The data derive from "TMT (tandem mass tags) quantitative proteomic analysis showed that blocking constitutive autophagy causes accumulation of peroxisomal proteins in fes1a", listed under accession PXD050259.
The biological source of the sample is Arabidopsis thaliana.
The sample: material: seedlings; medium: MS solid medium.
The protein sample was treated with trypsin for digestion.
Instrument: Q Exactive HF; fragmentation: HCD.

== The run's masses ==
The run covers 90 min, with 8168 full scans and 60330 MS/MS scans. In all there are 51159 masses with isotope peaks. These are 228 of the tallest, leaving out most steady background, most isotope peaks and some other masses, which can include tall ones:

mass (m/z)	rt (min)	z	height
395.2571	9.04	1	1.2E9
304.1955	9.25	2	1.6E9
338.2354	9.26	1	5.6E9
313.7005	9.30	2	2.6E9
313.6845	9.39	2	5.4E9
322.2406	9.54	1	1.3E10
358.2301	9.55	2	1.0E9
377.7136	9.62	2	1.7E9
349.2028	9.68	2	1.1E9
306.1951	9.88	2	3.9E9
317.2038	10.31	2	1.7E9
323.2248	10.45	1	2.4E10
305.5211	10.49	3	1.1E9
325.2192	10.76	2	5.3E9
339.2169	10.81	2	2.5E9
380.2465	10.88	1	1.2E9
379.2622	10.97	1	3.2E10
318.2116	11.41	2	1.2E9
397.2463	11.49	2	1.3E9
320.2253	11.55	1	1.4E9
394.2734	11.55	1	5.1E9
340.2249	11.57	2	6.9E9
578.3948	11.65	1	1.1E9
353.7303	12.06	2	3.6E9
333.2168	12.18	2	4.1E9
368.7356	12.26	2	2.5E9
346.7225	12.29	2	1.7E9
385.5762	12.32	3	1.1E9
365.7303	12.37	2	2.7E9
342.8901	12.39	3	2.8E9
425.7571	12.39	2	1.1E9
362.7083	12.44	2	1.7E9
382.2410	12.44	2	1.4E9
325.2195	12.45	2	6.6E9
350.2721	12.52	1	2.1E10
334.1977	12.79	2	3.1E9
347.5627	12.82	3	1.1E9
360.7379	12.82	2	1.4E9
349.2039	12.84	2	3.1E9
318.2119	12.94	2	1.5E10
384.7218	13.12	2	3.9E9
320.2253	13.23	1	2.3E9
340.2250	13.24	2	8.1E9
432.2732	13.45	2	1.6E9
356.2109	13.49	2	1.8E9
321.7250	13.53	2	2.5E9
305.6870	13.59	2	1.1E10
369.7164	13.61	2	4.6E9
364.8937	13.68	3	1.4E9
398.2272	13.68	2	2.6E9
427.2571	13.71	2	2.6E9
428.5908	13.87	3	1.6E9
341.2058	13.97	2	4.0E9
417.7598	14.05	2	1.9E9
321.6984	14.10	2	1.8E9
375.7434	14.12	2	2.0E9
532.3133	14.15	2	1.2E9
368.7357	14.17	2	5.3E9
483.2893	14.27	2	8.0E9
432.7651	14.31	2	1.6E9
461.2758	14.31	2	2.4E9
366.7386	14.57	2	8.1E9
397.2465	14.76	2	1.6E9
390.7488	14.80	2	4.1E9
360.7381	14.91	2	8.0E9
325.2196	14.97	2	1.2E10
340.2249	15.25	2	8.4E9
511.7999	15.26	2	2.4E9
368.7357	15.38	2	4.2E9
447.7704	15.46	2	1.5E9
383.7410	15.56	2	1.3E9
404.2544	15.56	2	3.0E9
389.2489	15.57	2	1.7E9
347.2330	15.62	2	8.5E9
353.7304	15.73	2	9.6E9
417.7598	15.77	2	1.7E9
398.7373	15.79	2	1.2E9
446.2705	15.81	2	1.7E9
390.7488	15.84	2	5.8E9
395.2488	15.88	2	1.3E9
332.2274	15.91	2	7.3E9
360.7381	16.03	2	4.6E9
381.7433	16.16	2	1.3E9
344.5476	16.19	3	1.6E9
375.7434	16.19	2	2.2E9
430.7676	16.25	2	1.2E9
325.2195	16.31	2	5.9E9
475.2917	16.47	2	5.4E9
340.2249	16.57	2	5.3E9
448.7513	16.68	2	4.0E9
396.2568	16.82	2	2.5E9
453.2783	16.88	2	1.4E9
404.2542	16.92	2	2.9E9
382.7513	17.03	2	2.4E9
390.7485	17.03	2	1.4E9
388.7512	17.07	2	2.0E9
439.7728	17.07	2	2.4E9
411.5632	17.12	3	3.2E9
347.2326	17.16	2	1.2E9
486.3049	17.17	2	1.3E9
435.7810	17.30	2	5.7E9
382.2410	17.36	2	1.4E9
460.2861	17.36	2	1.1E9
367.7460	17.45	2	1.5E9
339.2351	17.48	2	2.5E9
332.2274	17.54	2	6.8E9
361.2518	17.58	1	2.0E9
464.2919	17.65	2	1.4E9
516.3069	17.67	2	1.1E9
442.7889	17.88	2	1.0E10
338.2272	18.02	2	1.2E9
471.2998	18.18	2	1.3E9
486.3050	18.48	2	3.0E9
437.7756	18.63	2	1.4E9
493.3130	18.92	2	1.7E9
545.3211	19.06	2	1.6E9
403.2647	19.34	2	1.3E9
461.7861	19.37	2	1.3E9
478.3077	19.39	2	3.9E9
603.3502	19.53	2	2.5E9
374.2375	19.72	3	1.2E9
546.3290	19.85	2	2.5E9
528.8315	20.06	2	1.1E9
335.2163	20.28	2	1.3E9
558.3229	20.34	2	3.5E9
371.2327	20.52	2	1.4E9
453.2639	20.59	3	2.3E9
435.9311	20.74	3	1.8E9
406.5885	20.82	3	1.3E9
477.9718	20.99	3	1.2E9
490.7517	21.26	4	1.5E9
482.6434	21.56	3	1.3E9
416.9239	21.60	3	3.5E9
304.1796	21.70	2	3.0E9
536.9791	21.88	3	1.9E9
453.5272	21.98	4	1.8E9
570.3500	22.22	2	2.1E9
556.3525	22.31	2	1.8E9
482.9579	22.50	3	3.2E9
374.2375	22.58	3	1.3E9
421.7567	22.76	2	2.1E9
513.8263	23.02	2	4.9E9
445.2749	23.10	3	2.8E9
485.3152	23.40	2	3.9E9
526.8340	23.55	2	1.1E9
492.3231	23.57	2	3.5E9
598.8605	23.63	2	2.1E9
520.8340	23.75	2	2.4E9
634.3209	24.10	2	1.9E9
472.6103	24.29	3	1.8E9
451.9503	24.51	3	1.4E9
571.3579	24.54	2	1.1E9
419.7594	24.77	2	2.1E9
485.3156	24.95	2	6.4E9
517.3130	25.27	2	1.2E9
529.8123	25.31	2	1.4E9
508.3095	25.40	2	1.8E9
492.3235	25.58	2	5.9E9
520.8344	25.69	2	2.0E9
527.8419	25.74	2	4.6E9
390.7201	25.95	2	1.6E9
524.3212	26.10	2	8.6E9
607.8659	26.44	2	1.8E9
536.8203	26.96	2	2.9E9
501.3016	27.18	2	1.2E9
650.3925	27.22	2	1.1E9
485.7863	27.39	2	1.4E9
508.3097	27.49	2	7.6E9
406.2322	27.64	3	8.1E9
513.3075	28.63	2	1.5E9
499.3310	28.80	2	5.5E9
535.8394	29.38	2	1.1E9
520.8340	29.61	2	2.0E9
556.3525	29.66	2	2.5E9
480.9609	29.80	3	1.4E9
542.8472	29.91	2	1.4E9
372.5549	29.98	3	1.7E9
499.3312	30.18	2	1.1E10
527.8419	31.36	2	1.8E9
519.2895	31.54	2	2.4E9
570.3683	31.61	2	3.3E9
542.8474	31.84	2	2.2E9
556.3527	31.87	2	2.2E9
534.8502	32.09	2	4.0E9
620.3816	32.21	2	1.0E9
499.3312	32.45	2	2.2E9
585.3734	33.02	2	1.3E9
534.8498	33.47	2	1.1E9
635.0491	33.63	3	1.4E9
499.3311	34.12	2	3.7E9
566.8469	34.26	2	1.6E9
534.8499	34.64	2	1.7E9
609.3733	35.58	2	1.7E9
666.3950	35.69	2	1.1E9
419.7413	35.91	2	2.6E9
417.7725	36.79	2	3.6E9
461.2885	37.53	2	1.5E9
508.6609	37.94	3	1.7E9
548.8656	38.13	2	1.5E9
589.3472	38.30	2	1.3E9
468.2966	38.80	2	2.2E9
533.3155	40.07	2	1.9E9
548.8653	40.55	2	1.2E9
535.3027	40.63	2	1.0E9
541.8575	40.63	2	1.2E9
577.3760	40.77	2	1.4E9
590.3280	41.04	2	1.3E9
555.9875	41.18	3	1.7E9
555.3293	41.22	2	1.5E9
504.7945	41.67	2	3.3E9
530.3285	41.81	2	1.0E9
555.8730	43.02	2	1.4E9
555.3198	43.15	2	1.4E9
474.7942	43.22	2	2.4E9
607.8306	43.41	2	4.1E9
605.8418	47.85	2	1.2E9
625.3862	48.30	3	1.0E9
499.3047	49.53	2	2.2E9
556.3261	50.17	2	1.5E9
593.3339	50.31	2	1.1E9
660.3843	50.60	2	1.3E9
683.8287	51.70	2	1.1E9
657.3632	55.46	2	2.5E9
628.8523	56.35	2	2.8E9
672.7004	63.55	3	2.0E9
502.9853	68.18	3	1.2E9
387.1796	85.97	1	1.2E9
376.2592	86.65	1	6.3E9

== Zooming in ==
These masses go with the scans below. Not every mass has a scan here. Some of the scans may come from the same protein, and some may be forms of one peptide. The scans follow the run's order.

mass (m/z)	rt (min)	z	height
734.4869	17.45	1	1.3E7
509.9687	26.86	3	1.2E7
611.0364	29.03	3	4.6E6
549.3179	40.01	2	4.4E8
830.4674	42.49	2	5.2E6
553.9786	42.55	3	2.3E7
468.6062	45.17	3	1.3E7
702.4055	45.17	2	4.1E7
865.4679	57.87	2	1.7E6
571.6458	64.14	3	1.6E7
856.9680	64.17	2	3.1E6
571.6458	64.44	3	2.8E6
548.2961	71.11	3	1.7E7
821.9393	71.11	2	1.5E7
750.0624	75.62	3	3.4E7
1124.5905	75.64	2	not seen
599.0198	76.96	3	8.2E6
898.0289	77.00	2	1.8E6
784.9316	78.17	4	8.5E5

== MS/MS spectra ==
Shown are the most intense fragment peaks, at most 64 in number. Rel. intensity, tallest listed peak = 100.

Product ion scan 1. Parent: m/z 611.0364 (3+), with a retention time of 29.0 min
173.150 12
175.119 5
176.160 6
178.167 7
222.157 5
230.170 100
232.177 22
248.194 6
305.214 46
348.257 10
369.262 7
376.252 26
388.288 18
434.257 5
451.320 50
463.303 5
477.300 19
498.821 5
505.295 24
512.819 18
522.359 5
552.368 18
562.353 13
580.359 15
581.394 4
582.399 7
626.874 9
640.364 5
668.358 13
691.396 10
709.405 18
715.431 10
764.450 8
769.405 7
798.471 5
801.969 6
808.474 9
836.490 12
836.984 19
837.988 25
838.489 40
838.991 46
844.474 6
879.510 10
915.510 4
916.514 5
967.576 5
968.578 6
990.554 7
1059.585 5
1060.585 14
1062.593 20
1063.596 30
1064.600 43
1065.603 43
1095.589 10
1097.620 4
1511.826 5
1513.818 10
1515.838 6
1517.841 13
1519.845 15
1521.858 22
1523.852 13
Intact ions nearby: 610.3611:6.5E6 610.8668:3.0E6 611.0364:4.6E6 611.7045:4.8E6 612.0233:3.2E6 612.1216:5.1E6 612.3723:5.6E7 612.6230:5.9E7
Fragment assignments: [(451.32, "y1 +K[TMTpro]"), (580.36, "y2 +E"), (369.26, "b1^2 +[TMTpro]-K[TMTpro]"), (477.30, "b3^2 +SE"), (562.35, "b5^2 +LG"), (691.40, "y4-NH3"), (305.21, "cleaved tag")]
Match: [TMTpro]-K[TMTpro]SELGAGEK[TMTpro], 40%

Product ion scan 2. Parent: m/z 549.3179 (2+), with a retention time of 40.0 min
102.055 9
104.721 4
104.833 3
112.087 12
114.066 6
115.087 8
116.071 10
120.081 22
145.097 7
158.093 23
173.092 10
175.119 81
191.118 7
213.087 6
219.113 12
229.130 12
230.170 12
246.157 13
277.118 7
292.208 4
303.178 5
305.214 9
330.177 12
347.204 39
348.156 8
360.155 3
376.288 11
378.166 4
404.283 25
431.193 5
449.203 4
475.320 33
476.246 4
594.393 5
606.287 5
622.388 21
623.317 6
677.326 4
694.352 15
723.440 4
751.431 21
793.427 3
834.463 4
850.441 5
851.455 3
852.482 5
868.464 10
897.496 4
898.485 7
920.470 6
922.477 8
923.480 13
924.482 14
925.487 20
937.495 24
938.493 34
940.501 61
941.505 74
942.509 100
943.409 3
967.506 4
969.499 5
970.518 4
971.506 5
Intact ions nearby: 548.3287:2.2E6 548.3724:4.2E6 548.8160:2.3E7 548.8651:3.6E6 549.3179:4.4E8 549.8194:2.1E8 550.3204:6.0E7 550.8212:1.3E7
Fragment assignments: [(175.12, "y1 +R"), (246.16, "y2 +A"), (347.20, "y3 +T"), (476.25, "y4 +E"), (623.32, "y5 +F"), (694.35, "y6 +A"), (404.28, "b1 +[TMTpro]-V"), (475.32, "b2 +A"), (622.39, "b3 +F"), (751.43, "b4 +E"), (852.48, "b5 +T"), (158.09, "y1-NH3"), (229.13, "y2-NH3"), (330.18, "y3-NH3"), (606.29, "y5-NH3"), (677.33, "y6-NH3"), (834.46, "b5-H2O"), (376.29, "a1"), (594.39, "a3"), (723.44, "a4"), (348.16, "int AFE"), (360.16, "int FET-H2O"), (378.17, "int FET"), (449.20, "int AFET"), (102.06, "immonium E"), (112.09, "immonium R-NH3"), (120.08, "immonium F"), (305.21, "cleaved tag")]
Match: [TMTpro]-VAFETAR, 99%

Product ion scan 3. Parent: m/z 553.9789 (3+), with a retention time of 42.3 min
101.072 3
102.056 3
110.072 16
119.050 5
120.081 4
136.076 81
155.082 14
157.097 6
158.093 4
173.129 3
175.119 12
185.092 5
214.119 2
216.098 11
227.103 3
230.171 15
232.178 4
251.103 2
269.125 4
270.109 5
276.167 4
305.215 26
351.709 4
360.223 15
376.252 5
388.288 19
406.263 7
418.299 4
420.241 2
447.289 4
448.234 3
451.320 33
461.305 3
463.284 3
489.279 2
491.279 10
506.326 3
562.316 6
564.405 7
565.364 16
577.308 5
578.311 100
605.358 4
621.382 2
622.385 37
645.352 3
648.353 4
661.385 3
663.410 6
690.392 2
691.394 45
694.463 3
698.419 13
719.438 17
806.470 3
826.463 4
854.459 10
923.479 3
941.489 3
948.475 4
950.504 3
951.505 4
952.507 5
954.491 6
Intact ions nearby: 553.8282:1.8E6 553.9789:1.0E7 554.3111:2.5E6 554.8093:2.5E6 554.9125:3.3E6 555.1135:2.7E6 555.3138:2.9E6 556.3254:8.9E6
Fragment assignments: [(451.32, "y1 +K[TMTpro]"), (565.36, "y2 +N"), (622.39, "y3 +G"), (719.44, "y4 +P"), (360.22, "y4^2"), (806.47, "y5 +S"), (406.26, "b1 +[TMTpro]-T"), (463.28, "b2 +G"), (578.31, "b3 +D"), (691.39, "b4 +I"), (854.46, "b5 +Y"), (941.49, "b6 +S"), (605.36, "y3-NH3"), (351.71, "y4-NH3^2"), (952.51, "y6-NH3"), (923.48, "b6-H2O"), (826.46, "a5"), (155.08, "int PG"), (157.10, "int SP-CO"), (185.09, "int SP"), (251.10, "int YS"), (269.13, "int PGN"), (136.08, "immonium Y"), (305.22, "cleaved tag")]
Match: [TMTpro]-TGDIYSPGNK[TMTpro], 99%

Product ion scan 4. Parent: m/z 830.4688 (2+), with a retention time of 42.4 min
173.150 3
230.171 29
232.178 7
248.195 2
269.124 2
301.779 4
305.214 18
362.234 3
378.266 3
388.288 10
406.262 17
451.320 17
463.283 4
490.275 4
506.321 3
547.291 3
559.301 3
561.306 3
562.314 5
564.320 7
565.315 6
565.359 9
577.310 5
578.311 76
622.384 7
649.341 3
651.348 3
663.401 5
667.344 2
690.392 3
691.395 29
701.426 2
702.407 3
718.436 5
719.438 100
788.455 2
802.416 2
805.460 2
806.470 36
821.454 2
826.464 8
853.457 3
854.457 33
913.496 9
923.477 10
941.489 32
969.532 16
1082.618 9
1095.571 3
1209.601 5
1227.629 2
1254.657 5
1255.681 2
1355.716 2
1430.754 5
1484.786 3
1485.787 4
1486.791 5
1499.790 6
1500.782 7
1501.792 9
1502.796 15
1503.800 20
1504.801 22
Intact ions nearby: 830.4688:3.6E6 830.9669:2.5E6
The same neutral mass as scan 3, in a different charge state and at about the same time. Shared peaks include that scan's b4, b5, b6, y1, y2, y3, y4 and y5.
Fragment assignments: [(451.32, "y1 +K[TMTpro]"), (565.36, "y2 +N"), (622.38, "y3 +G"), (719.44, "y4 +P"), (806.47, "y5 +S"), (969.53, "y6 +Y"), (1082.62, "y7 +I"), (1254.66, "y9 +GD"), (406.26, "b1 +[TMTpro]-T"), (463.28, "b2 +G"), (578.31, "b3 +D"), (691.40, "b4 +I"), (854.46, "b5 +Y"), (941.49, "b6 +S"), (1095.57, "b8 +PG"), (1209.60, "b9 +N"), (701.43, "y4-H2O"), (702.41, "y4-NH3"), (788.46, "y5-H2O"), (923.48, "b6-H2O"), (378.27, "a1"), (663.40, "a4"), (826.46, "a5"), (913.50, "a6"), (821.45, "precursor-H2O^2"), (269.12, "int PGN"), (305.21, "cleaved tag")]
Match: [TMTpro]-TGDIYSPGNK[TMTpro], 90%

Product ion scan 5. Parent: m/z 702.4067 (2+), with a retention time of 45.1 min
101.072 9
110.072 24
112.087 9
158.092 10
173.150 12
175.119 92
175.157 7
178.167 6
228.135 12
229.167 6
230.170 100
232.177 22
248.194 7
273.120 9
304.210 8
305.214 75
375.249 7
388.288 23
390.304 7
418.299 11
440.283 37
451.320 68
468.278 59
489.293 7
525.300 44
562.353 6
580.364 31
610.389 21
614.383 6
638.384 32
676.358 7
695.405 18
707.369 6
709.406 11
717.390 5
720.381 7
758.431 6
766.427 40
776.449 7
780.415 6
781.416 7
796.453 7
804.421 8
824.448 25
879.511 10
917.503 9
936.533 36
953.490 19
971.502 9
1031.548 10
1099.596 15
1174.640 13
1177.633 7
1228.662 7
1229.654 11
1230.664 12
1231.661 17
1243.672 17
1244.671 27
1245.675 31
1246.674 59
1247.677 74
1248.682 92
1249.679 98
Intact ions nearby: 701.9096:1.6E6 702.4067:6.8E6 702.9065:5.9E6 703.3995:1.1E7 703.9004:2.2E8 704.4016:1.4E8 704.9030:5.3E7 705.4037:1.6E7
Fragment assignments: [(451.32, "y1 +K[TMTpro]"), (580.36, "y2 +E"), (709.41, "y3 +E"), (766.43, "y4 +G"), (879.51, "y5 +L"), (936.53, "y6 +G"), (468.28, "b1 +[TMTpro]-Y"), (525.30, "b2 +G"), (638.38, "b3 +L"), (695.41, "b4 +G"), (824.45, "b5 +E"), (953.49, "b6 +E"), (562.35, "y2-H2O"), (440.28, "a1"), (610.39, "a3"), (796.45, "a5"), (228.14, "int GLG"), (305.21, "cleaved tag")]
Match: [TMTpro]-YGLGEEK[TMTpro], 99%

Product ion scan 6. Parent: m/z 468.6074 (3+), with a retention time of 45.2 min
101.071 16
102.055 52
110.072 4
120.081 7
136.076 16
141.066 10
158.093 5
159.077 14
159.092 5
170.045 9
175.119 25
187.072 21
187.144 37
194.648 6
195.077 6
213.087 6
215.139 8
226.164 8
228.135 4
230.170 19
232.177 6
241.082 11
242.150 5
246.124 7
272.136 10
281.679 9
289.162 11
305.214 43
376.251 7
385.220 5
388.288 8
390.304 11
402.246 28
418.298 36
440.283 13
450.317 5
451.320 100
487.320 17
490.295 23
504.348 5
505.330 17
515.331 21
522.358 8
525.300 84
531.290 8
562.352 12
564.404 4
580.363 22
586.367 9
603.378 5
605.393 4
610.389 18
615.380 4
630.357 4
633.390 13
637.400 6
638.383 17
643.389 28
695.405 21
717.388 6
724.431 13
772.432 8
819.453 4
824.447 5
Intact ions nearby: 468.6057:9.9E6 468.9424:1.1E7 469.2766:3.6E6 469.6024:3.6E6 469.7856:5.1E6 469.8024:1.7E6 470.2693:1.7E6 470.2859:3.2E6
The same neutral mass as scan 5, at another charge and at about the same time. The peaks in common include that scan's b2, b3, b4, b5, y1 and y2.
Fragment assignments: [(451.32, "y1 +K[TMTpro]"), (226.16, "y1^2"), (580.36, "y2 +E"), (525.30, "b2 +[TMTpro]-YG"), (638.38, "b3 +L"), (695.41, "b4 +G"), (824.45, "b5 +E"), (562.35, "y2-H2O"), (281.68, "y2-H2O^2"), (440.28, "a1"), (610.39, "a3"), (228.14, "int GLG"), (102.06, "immonium E"), (136.08, "immonium Y"), (305.21, "cleaved tag")]
Match: [TMTpro]-YGLGEEK[TMTpro], 95%
Probably co-isolated: [TMTpro]-ANLSSVQIDR [z=3] - y1 175.12, b2 490.30, y4 531.29, b3 603.38, y5 630.36, y6 717.39

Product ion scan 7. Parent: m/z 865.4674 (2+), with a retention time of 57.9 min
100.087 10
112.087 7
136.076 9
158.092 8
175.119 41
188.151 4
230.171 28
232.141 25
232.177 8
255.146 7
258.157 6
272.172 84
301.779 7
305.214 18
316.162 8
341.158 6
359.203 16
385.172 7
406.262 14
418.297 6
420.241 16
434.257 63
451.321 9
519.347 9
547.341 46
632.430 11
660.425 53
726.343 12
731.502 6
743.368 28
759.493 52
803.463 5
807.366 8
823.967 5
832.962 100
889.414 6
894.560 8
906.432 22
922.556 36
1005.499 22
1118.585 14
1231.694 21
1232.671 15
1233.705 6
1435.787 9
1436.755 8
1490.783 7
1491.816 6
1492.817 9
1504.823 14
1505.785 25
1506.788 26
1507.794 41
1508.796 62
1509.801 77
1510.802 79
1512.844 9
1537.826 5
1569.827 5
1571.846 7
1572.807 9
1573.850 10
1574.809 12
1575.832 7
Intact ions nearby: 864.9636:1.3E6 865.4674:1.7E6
Fragment assignments: [(175.12, "y1 +R"), (807.37, "y7"), (434.26, "b1 +[TMTpro]-E"), (547.34, "b2 +L"), (660.43, "b3 +I"), (759.49, "b4 +V"), (922.56, "b5 +Y"), (158.09, "y1-NH3"), (258.16, "y2-CH4SO"), (359.20, "y3-CH4SO"), (743.37, "y7-CH4SO"), (906.43, "y8-CH4SO"), (1005.50, "y9-CH4SO"), (1118.59, "y10-CH4SO"), (406.26, "a1"), (519.35, "a2"), (632.43, "a3"), (731.50, "a4"), (894.56, "a5"), (832.96, "precursor-CH4SO^2"), (385.17, "int PTGE"), (112.09, "immonium R-NH3"), (136.08, "immonium Y"), (305.21, "cleaved tag")]
Match: [TMTpro]-ELIVYPTGETM[Oxidation]R with an M+1 precursor, 99%

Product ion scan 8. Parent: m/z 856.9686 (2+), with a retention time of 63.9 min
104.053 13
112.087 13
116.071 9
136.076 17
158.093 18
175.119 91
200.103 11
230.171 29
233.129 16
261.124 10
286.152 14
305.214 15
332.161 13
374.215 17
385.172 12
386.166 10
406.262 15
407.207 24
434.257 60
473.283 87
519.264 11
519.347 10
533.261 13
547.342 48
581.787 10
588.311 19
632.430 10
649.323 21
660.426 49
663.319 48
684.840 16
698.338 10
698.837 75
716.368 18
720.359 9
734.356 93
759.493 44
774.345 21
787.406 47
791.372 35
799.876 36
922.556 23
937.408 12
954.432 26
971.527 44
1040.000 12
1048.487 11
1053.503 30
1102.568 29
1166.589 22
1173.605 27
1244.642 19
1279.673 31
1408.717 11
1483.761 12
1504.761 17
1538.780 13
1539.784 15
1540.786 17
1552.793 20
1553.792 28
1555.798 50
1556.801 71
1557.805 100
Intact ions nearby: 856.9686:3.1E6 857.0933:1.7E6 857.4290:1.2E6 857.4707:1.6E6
Fragment assignments: [(175.12, "y1 +R"), (407.21, "y3 +TM"), (791.37, "y7"), (954.43, "y8 +Y"), (1053.50, "y9 +V"), (1166.59, "y10 +I"), (1279.67, "y11 +L"), (434.26, "b1 +[TMTpro]-E"), (547.34, "b2 +L"), (660.43, "b3 +I"), (759.49, "b4 +V"), (922.56, "b5 +Y"), (158.09, "y1-NH3"), (774.35, "y7-NH3"), (937.41, "y8-NH3"), (406.26, "a1"), (519.35, "a2"), (632.43, "a3"), (385.17, "int PTGE"), (104.05, "immonium M"), (112.09, "immonium R-NH3"), (136.08, "immonium Y"), (305.21, "cleaved tag")]
Match: [TMTpro]-ELIVYPTGETMR, 99%

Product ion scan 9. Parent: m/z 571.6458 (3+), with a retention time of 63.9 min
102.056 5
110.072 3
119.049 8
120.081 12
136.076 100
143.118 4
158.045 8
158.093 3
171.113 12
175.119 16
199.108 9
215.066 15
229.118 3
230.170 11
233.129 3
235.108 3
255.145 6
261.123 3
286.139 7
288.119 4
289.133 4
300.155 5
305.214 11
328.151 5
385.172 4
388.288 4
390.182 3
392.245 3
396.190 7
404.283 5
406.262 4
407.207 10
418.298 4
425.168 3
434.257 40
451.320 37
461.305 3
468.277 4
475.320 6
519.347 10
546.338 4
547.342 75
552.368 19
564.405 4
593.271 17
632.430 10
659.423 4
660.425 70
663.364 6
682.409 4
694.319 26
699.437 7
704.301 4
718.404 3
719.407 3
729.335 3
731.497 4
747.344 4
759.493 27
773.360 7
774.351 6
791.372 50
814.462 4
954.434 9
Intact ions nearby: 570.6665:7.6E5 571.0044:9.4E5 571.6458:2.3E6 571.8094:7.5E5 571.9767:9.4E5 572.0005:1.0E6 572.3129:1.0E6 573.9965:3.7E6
Same neutral mass as scan 8, at another charge and at about the same time. Shared peaks include scan 8's b1, b2, b3, b4, y1, y3, y7 and y8.
Fragment assignments: [(175.12, "y1 +R"), (407.21, "y3 +TM"), (593.27, "y5 +GE"), (694.32, "y6 +T"), (791.37, "y7 +P"), (396.19, "y7^2"), (954.43, "y8 +Y"), (434.26, "b1 +[TMTpro]-E"), (547.34, "b2 +L"), (660.43, "b3 +I"), (759.49, "b4 +V"), (158.09, "y1-NH3"), (289.13, "y2-NH3"), (390.18, "y3-NH3"), (773.36, "y7-H2O"), (774.35, "y7-NH3"), (406.26, "a1"), (519.35, "a2"), (632.43, "a3"), (731.50, "a4"), (171.11, "int PT-CO"), (199.11, "int PT"), (233.13, "int YP-CO"), (261.12, "int YP"), (288.12, "int TGE"), (385.17, "int PTGE"), (102.06, "immonium E"), (136.08, "immonium Y"), (305.21, "cleaved tag")]
Match: [TMTpro]-ELIVYPTGETMR, 99%

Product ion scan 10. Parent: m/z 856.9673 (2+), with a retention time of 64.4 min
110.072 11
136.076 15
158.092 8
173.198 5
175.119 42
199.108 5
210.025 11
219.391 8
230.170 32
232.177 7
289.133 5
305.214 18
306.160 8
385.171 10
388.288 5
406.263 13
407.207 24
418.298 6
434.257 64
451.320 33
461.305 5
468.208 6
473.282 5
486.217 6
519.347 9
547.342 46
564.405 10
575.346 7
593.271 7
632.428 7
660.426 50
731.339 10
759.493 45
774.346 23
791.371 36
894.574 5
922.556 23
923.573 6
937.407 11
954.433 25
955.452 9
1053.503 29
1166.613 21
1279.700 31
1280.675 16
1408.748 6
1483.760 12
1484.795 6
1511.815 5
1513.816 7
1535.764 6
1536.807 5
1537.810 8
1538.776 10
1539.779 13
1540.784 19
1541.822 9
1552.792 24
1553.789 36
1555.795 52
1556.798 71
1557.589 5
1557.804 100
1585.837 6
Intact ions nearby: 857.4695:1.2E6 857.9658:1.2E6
The same precursor as scan 8. Shared peaks include scan 8's b3, b4, b5, y1, y3, y7, y8 and y9.
Fragment assignments: [(175.12, "y1 +R"), (306.16, "y2 +M"), (407.21, "y3 +T"), (593.27, "y5 +GE"), (791.37, "y7 +PT"), (954.43, "y8 +Y"), (1053.50, "y9 +V"), (434.26, "b1 +[TMTpro]-E"), (547.34, "b2 +L"), (660.43, "b3 +I"), (759.49, "b4 +V"), (922.56, "b5 +Y"), (158.09, "y1-NH3"), (289.13, "y2-NH3"), (774.35, "y7-NH3"), (937.41, "y8-NH3"), (406.26, "a1"), (519.35, "a2"), (632.43, "a3"), (199.11, "int PT"), (385.17, "int PTGE"), (486.22, "int PTGET"), (136.08, "immonium Y"), (305.21, "cleaved tag")]
Match: [TMTpro]-ELIVYPTGETMR, 99%

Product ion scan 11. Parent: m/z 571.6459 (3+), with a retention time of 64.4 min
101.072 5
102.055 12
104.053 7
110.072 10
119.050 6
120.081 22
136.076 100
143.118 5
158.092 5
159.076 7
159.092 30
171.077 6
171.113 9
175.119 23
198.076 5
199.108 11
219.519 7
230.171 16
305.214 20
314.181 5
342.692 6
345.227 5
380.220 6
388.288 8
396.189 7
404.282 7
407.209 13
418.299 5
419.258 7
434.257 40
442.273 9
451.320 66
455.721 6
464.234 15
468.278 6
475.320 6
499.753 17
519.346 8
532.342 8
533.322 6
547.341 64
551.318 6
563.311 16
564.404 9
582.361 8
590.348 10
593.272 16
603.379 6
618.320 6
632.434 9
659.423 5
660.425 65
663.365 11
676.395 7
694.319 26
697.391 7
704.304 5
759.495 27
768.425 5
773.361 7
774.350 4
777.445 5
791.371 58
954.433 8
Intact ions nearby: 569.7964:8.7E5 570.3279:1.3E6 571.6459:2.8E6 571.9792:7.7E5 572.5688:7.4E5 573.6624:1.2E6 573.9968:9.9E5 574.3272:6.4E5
The same precursor as scan 9. The peaks in common include scan 9's b4, y1, y3, y5, y6, y7, y7^2 and y8.
Fragment assignments: [(175.12, "y1 +R"), (407.21, "y3 +TM"), (593.27, "y5 +GE"), (694.32, "y6 +T"), (791.37, "y7 +P"), (396.19, "y7^2"), (954.43, "y8 +Y"), (434.26, "b1 +[TMTpro]-E"), (547.34, "b2 +L"), (660.43, "b3 +I"), (759.50, "b4 +V"), (158.09, "y1-NH3"), (773.36, "y7-H2O"), (774.35, "y7-NH3"), (519.35, "a2"), (632.43, "a3"), (159.08, "int TG"), (171.11, "int PT-CO"), (199.11, "int PT"), (102.06, "immonium E"), (104.05, "immonium M"), (136.08, "immonium Y"), (305.21, "cleaved tag")]
Match: [TMTpro]-ELIVYPTGETMR, 99%

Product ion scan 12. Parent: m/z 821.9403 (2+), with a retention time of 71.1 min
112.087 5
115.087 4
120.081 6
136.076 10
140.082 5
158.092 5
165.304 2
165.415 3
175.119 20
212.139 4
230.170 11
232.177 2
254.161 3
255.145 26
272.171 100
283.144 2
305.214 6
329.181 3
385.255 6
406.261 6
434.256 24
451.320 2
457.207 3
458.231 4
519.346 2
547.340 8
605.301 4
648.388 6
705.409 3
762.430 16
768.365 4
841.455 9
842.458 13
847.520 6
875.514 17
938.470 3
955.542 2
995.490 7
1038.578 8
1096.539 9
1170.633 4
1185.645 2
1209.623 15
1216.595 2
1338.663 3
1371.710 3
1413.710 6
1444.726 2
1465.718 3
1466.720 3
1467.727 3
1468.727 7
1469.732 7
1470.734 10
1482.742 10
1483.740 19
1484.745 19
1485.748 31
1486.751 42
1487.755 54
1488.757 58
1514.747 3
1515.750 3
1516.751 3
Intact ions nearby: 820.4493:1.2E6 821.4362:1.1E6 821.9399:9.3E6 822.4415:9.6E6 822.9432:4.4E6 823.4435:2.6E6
Fragment assignments: [(175.12, "y1 +R"), (272.17, "y2 +P"), (458.23, "y4 +GE"), (605.30, "y5 +F"), (768.37, "y6 +Y"), (938.47, "y8 +GI"), (995.49, "y9 +G"), (1096.54, "y10 +T"), (1209.62, "y11 +L"), (434.26, "b1 +[TMTpro]-E"), (547.34, "b2 +L"), (648.39, "b3 +T"), (705.41, "b4 +G"), (762.43, "b5 +G"), (875.51, "b6 +I"), (1038.58, "b7 +Y"), (1185.65, "b8 +F"), (1371.71, "b10 +GE"), (158.09, "y1-NH3"), (254.16, "y2-H2O"), (255.15, "y2-NH3"), (406.26, "a1"), (519.35, "a2"), (847.52, "a6"), (329.18, "int LTGG"), (112.09, "immonium R-NH3"), (120.08, "immonium F"), (136.08, "immonium Y"), (305.21, "cleaved tag")]
Match: [TMTpro]-ELTGGIYFGEPR, 99%

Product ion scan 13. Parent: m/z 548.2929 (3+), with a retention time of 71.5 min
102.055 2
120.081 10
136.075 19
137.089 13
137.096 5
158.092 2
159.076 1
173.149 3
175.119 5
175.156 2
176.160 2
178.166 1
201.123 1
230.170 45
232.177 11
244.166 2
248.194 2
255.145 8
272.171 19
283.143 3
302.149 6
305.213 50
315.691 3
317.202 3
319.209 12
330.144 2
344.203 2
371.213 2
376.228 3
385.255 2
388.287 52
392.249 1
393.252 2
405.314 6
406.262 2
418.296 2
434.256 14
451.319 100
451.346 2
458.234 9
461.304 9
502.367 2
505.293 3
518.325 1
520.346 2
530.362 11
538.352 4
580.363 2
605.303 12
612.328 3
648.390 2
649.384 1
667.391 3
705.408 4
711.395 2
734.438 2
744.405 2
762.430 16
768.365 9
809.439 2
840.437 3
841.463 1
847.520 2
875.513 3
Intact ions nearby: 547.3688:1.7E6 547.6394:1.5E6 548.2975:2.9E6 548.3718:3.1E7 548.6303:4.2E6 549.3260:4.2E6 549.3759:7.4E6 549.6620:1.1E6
Same neutral mass as scan 12, in a different charge state and at about the same time. Recurring here: scan 12's b4, b5, b6, y1, y2, y4, y5 and y6.
Fragment assignments: [(175.12, "y1 +R"), (272.17, "y2 +P"), (458.23, "y4 +GE"), (605.30, "y5 +F"), (768.37, "y6 +Y"), (434.26, "b1 +[TMTpro]-E"), (648.39, "b3 +LT"), (705.41, "b4 +G"), (762.43, "b5 +G"), (875.51, "b6 +I"), (158.09, "y1-NH3"), (255.15, "y2-NH3"), (406.26, "a1"), (734.44, "a5"), (847.52, "a6"), (102.06, "immonium E"), (120.08, "immonium F"), (136.08, "immonium Y"), (305.21, "cleaved tag")]
Match: [TMTpro]-ELTGGIYFGEPR, 90%

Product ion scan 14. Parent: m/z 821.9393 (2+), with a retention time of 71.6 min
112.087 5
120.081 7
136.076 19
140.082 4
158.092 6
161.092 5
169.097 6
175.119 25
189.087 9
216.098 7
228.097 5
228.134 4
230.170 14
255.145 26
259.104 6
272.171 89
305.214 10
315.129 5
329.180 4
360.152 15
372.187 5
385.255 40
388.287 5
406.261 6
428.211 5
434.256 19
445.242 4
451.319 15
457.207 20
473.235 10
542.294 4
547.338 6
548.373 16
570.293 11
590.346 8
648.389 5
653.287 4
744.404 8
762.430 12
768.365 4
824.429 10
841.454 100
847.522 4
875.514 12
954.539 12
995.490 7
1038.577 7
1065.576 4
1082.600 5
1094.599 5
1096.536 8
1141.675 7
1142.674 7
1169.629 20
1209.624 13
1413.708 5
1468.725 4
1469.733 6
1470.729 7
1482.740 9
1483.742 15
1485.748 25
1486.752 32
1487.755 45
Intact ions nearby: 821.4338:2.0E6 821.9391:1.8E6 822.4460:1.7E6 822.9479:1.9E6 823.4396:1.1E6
Same precursor as scan 12. The peaks in common include scan 12's b6, b7, y1, y2, y6, y9, y10 and y11.
Fragment assignments: [(175.12, "y1 +R"), (272.17, "y2 +P"), (768.37, "y6"), (995.49, "y9 +GGI"), (1096.54, "y10 +T"), (1209.62, "y11 +L"), (434.26, "b1 +[TMTpro]-E"), (547.34, "b2 +L"), (648.39, "b3 +T"), (762.43, "b5 +GG"), (875.51, "b6 +I"), (1038.58, "b7 +Y"), (158.09, "y1-NH3"), (255.15, "y2-NH3"), (406.26, "a1"), (847.52, "a6"), (216.10, "int TGG"), (228.13, "int GGI"), (329.18, "int LTGG"), (112.09, "immonium R-NH3"), (120.08, "immonium F"), (136.08, "immonium Y"), (305.21, "cleaved tag")]
Match: [TMTpro]-ELTGGIYFGEPR, 99%

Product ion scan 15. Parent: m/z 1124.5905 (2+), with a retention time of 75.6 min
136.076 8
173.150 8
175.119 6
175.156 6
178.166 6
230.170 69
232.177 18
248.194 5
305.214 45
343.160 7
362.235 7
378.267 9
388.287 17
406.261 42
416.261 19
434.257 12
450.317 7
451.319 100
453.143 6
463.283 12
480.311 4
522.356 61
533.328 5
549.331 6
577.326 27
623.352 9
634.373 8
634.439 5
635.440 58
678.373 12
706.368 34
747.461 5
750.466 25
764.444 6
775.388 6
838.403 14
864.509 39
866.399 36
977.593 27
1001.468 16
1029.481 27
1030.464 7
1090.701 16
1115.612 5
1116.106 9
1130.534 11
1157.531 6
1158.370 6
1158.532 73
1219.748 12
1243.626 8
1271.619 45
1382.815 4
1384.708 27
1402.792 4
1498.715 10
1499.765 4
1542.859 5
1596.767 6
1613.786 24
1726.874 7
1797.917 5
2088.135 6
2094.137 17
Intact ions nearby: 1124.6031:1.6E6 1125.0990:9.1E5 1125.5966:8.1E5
Fragment assignments: [(451.32, "y1 +K[TMTpro]"), (522.36, "y2 +A"), (635.44, "y3 +L"), (750.47, "y4 +D"), (864.51, "y5 +N"), (977.59, "y6 +L"), (406.26, "b1 +[TMTpro]-T"), (463.28, "b2 +G"), (577.33, "b3 +N"), (706.37, "b4 +E"), (866.40, "b5 +C[Carbamidomethyl]"), (1498.72, "b10"), (378.27, "a1"), (549.33, "a3"), (678.37, "a4"), (838.40, "a5"), (343.16, "int LND"), (453.14, "int EC[Carbamidomethyl]Y"), (136.08, "immonium Y"), (305.21, "cleaved tag")]
Match: [TMTpro]-TGNEC[Carbamidomethyl]YELLNDLAK[TMTpro], 99%

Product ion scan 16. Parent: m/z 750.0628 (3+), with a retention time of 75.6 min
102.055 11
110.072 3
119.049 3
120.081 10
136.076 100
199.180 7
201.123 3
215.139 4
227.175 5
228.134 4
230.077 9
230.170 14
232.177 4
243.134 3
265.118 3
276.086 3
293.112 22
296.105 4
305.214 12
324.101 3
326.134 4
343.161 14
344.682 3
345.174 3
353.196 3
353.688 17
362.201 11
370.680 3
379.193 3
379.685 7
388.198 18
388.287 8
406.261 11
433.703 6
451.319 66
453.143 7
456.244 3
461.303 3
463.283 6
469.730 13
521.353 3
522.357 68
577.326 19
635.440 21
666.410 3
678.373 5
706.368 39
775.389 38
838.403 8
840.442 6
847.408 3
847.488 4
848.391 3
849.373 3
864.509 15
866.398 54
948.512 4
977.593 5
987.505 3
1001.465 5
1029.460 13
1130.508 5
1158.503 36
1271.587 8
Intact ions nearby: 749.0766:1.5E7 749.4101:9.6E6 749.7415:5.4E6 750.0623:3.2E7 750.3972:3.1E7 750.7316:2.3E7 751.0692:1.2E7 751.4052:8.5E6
The same neutral mass as scan 15, at another charge and at about the same time. Recurring here: scan 15's b3, b4, b5, y1, y2, y3, y5 and y6.
Fragment assignments: [(451.32, "y1 +K[TMTpro]"), (522.36, "y2 +A"), (635.44, "y3 +L"), (864.51, "y5 +ND"), (977.59, "y6 +L"), (406.26, "b1 +[TMTpro]-T"), (463.28, "b2 +G"), (577.33, "b3 +N"), (706.37, "b4 +E"), (866.40, "b5 +C[Carbamidomethyl]"), (1029.46, "b6 +Y"), (1158.50, "b7 +E"), (1271.59, "b8 +L"), (847.49, "y5-NH3"), (848.39, "b5-H2O"), (849.37, "b5-NH3"), (678.37, "a4"), (838.40, "a5"), (1001.47, "a6"), (1130.51, "a7"), (199.18, "int LL-CO"), (215.14, "int EL-CO"), (227.18, "int LL"), (228.13, "int LN"), (230.08, "int ND"), (243.13, "int EL"), (265.12, "int YE-CO"), (293.11, "int YE"), (296.11, "int C[Carbamidomethyl]Y-CO"), (324.10, "int C[Carbamidomethyl]Y"), (343.16, "int LND"), (453.14, "int EC[Carbamidomethyl]Y"), (456.24, "int LLND"), (102.06, "immonium E"), (136.08, "immonium Y"), (305.21, "cleaved tag")]
Match: [TMTpro]-TGNEC[Carbamidomethyl]YELLNDLAK[TMTpro], 99%

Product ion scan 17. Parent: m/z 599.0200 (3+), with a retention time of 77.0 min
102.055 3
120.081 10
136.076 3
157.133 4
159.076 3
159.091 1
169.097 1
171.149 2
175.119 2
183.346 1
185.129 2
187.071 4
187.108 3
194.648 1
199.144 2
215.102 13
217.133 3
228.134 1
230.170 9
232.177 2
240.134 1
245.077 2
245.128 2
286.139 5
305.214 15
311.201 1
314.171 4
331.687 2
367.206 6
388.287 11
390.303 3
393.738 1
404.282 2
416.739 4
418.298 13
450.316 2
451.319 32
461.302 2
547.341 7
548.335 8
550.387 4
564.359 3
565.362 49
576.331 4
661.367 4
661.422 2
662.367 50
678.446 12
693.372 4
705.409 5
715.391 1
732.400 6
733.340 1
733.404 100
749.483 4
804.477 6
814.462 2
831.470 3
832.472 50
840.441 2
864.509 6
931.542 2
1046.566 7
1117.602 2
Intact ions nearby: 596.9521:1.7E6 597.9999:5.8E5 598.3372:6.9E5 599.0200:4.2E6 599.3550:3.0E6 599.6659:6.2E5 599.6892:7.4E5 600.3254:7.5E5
Fragment assignments: [(451.32, "y1 +K[TMTpro]"), (565.36, "y2 +N"), (678.45, "y3 +L"), (749.48, "y4 +A"), (864.51, "y5 +D"), (418.30, "b1 +[TMTpro]-I"), (547.34, "b2 +E"), (662.37, "b3 +D"), (733.40, "b4 +A"), (832.47, "b5 +V"), (931.54, "b6 +V"), (1046.57, "b7 +D"), (1117.60, "b8 +A"), (548.34, "y2-NH3"), (661.42, "y3-NH3"), (715.39, "b4-H2O"), (814.46, "b5-H2O"), (390.30, "a1"), (705.41, "a4"), (804.48, "a5"), (157.13, "int AL-CO"), (159.08, "int DA-CO"), (171.15, "int VV-CO"), (185.13, "int AL"), (187.07, "int DA"), (187.11, "int VD-CO"), (199.14, "int VV"), (215.10, "int VD"), (228.13, "int LN"), (245.08, "int ED"), (286.14, "int DAV"), (314.17, "int VVD"), (102.06, "immonium E"), (305.21, "cleaved tag")]
Match: [TMTpro]-IEDAVVDALNK[TMTpro], 99%

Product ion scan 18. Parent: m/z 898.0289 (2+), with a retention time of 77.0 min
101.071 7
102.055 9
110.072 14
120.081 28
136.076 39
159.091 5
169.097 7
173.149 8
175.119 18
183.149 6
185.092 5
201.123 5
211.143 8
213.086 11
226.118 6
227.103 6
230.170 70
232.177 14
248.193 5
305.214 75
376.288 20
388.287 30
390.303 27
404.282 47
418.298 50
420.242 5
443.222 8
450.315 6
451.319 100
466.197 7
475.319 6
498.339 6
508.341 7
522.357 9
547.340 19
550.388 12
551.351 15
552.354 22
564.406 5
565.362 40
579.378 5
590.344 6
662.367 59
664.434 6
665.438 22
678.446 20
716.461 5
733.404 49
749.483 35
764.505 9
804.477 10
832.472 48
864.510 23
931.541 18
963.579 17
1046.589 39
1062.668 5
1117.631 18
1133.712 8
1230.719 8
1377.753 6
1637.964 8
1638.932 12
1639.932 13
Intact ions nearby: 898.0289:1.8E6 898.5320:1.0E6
Same neutral mass as scan 17, in a different charge state and at about the same time. The peaks in common include that scan's b4, b5, b6, y1, y2, y3, y4 and y5.
Fragment assignments: [(451.32, "y1 +K[TMTpro]"), (565.36, "y2 +N"), (678.45, "y3 +L"), (749.48, "y4 +A"), (864.51, "y5 +D"), (963.58, "y6 +V"), (1377.75, "y10"), (418.30, "b1 +[TMTpro]-I"), (547.34, "b2 +E"), (662.37, "b3 +D"), (733.40, "b4 +A"), (832.47, "b5 +V"), (931.54, "b6 +V"), (390.30, "a1"), (804.48, "a5"), (102.06, "immonium E"), (305.21, "cleaved tag")]
Match: [TMTpro]-IEDAVVDALNK[TMTpro], 99%

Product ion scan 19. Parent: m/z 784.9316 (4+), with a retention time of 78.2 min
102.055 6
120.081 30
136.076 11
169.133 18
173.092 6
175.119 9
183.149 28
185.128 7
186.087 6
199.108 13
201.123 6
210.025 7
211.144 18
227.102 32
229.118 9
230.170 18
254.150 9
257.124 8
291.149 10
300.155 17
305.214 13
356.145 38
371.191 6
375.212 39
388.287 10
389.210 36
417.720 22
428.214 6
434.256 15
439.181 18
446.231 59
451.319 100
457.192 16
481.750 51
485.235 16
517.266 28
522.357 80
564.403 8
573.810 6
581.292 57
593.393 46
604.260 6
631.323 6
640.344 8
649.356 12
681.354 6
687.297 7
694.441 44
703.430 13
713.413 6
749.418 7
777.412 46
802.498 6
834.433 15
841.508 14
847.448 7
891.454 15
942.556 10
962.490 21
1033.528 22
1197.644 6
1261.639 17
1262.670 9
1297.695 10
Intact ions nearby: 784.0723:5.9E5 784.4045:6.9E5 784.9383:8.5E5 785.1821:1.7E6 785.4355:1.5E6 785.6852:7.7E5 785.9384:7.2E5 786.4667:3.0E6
Fragment assignments: [(451.32, "y1 +K[TMTpro]"), (522.36, "y2 +A"), (593.39, "y3 +A"), (694.44, "y4 +T"), (841.51, "y5 +F"), (942.56, "y6 +T"), (1297.70, "y9 +PEE"), (649.36, "y9^2"), (434.26, "b1 +[TMTpro]-E"), (581.29, "b2 +M[Oxidation]"), (777.41, "b4 +PV"), (834.43, "b5 +G"), (891.45, "b6 +G"), (962.49, "b7 +A"), (1033.53, "b8 +A"), (1261.64, "b10 +LD"), (640.34, "y9-H2O^2"), (713.41, "b4-CH4SO"), (1197.64, "b10-CH4SO"), (749.42, "a4"), (173.09, "int TA"), (183.15, "int PL-CO"), (185.13, "int AL"), (186.09, "int GGA"), (199.11, "int PE-CO"), (201.12, "int LD-CO"), (211.14, "int PL"), (227.10, "int PE"), (229.12, "int LD"), (254.15, "int PVG"), (257.12, "int GGAA"), (300.16, "int ALD"), (356.15, "int PEE"), (371.19, "int AALD"), (457.19, "int PEET"), (604.26, "int PEETF"), (102.06, "immonium E"), (120.08, "immonium F"), (305.21, "cleaved tag")]
Match: [TMTpro]-EM[Oxidation]PVGGAALDLVGVPLPEETFTAAK[TMTpro], 99%

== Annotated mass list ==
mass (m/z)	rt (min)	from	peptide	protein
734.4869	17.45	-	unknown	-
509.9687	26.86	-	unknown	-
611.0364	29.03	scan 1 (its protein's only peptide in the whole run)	[TMTpro]-K[TMTpro]SELGAGEK[TMTpro] (only a guess)	Transmembrane protein (Q8LFB0), if the peptide is right (rests on one peptide)
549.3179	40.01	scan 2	[TMTpro]-VAFETAR	IMDH1 (or a close relative)
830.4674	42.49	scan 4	[TMTpro]-TGDIYSPGNK[TMTpro]	IMDH1 (or a close relative)
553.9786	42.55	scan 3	[TMTpro]-TGDIYSPGNK[TMTpro]	IMDH1 (or a close relative)
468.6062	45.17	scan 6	[TMTpro]-YGLGEEK[TMTpro]	IMDH1 (or a close relative)
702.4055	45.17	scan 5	[TMTpro]-YGLGEEK[TMTpro]	IMDH1 (or a close relative)
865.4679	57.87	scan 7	[TMTpro]-ELIVYPTGETM[Oxidation]R with an M+1 precursor	ESM1
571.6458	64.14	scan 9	[TMTpro]-ELIVYPTGETMR	ESM1
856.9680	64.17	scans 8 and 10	[TMTpro]-ELIVYPTGETMR	ESM1
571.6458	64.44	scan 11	[TMTpro]-ELIVYPTGETMR	ESM1
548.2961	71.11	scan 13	[TMTpro]-ELTGGIYFGEPR	IMDH1 (or a close relative)
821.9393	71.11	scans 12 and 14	[TMTpro]-ELTGGIYFGEPR	IMDH1 (or a close relative)
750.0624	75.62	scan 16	[TMTpro]-TGNEC[Carbamidomethyl]YELLNDLAK[TMTpro]	ESM1
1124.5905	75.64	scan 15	[TMTpro]-TGNEC[Carbamidomethyl]YELLNDLAK[TMTpro]	ESM1
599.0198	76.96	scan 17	[TMTpro]-IEDAVVDALNK[TMTpro]	IMDH1 (or a close relative)
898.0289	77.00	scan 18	[TMTpro]-IEDAVVDALNK[TMTpro]	IMDH1 (or a close relative)
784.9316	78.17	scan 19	[TMTpro]-EM[Oxidation]PVGGAALDLVGVPLPEETFTAAK[TMTpro]	IMDH1

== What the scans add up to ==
- Scans 2, 3, 4, 5, 6, 12, 13, 14, 17, 18 and 19: 6 peptides of 3-isopropylmalate dehydrogenase 1, chloroplastic (IMDH1, Q9FMT1). These scans cover residues 84-108, 179-190, 219-225, 352-358, 363-373 and 377-386 of its 409 residues. 5 of the peptides could also come from a close relative.
- Scans 7, 8, 9, 10, 11, 15 and 16: 2 peptides of GDSL esterase/lipase ESM1 (ESM1, Q9LJG3). These scans cover residues 225-238 and 355-366 of its 392 residues.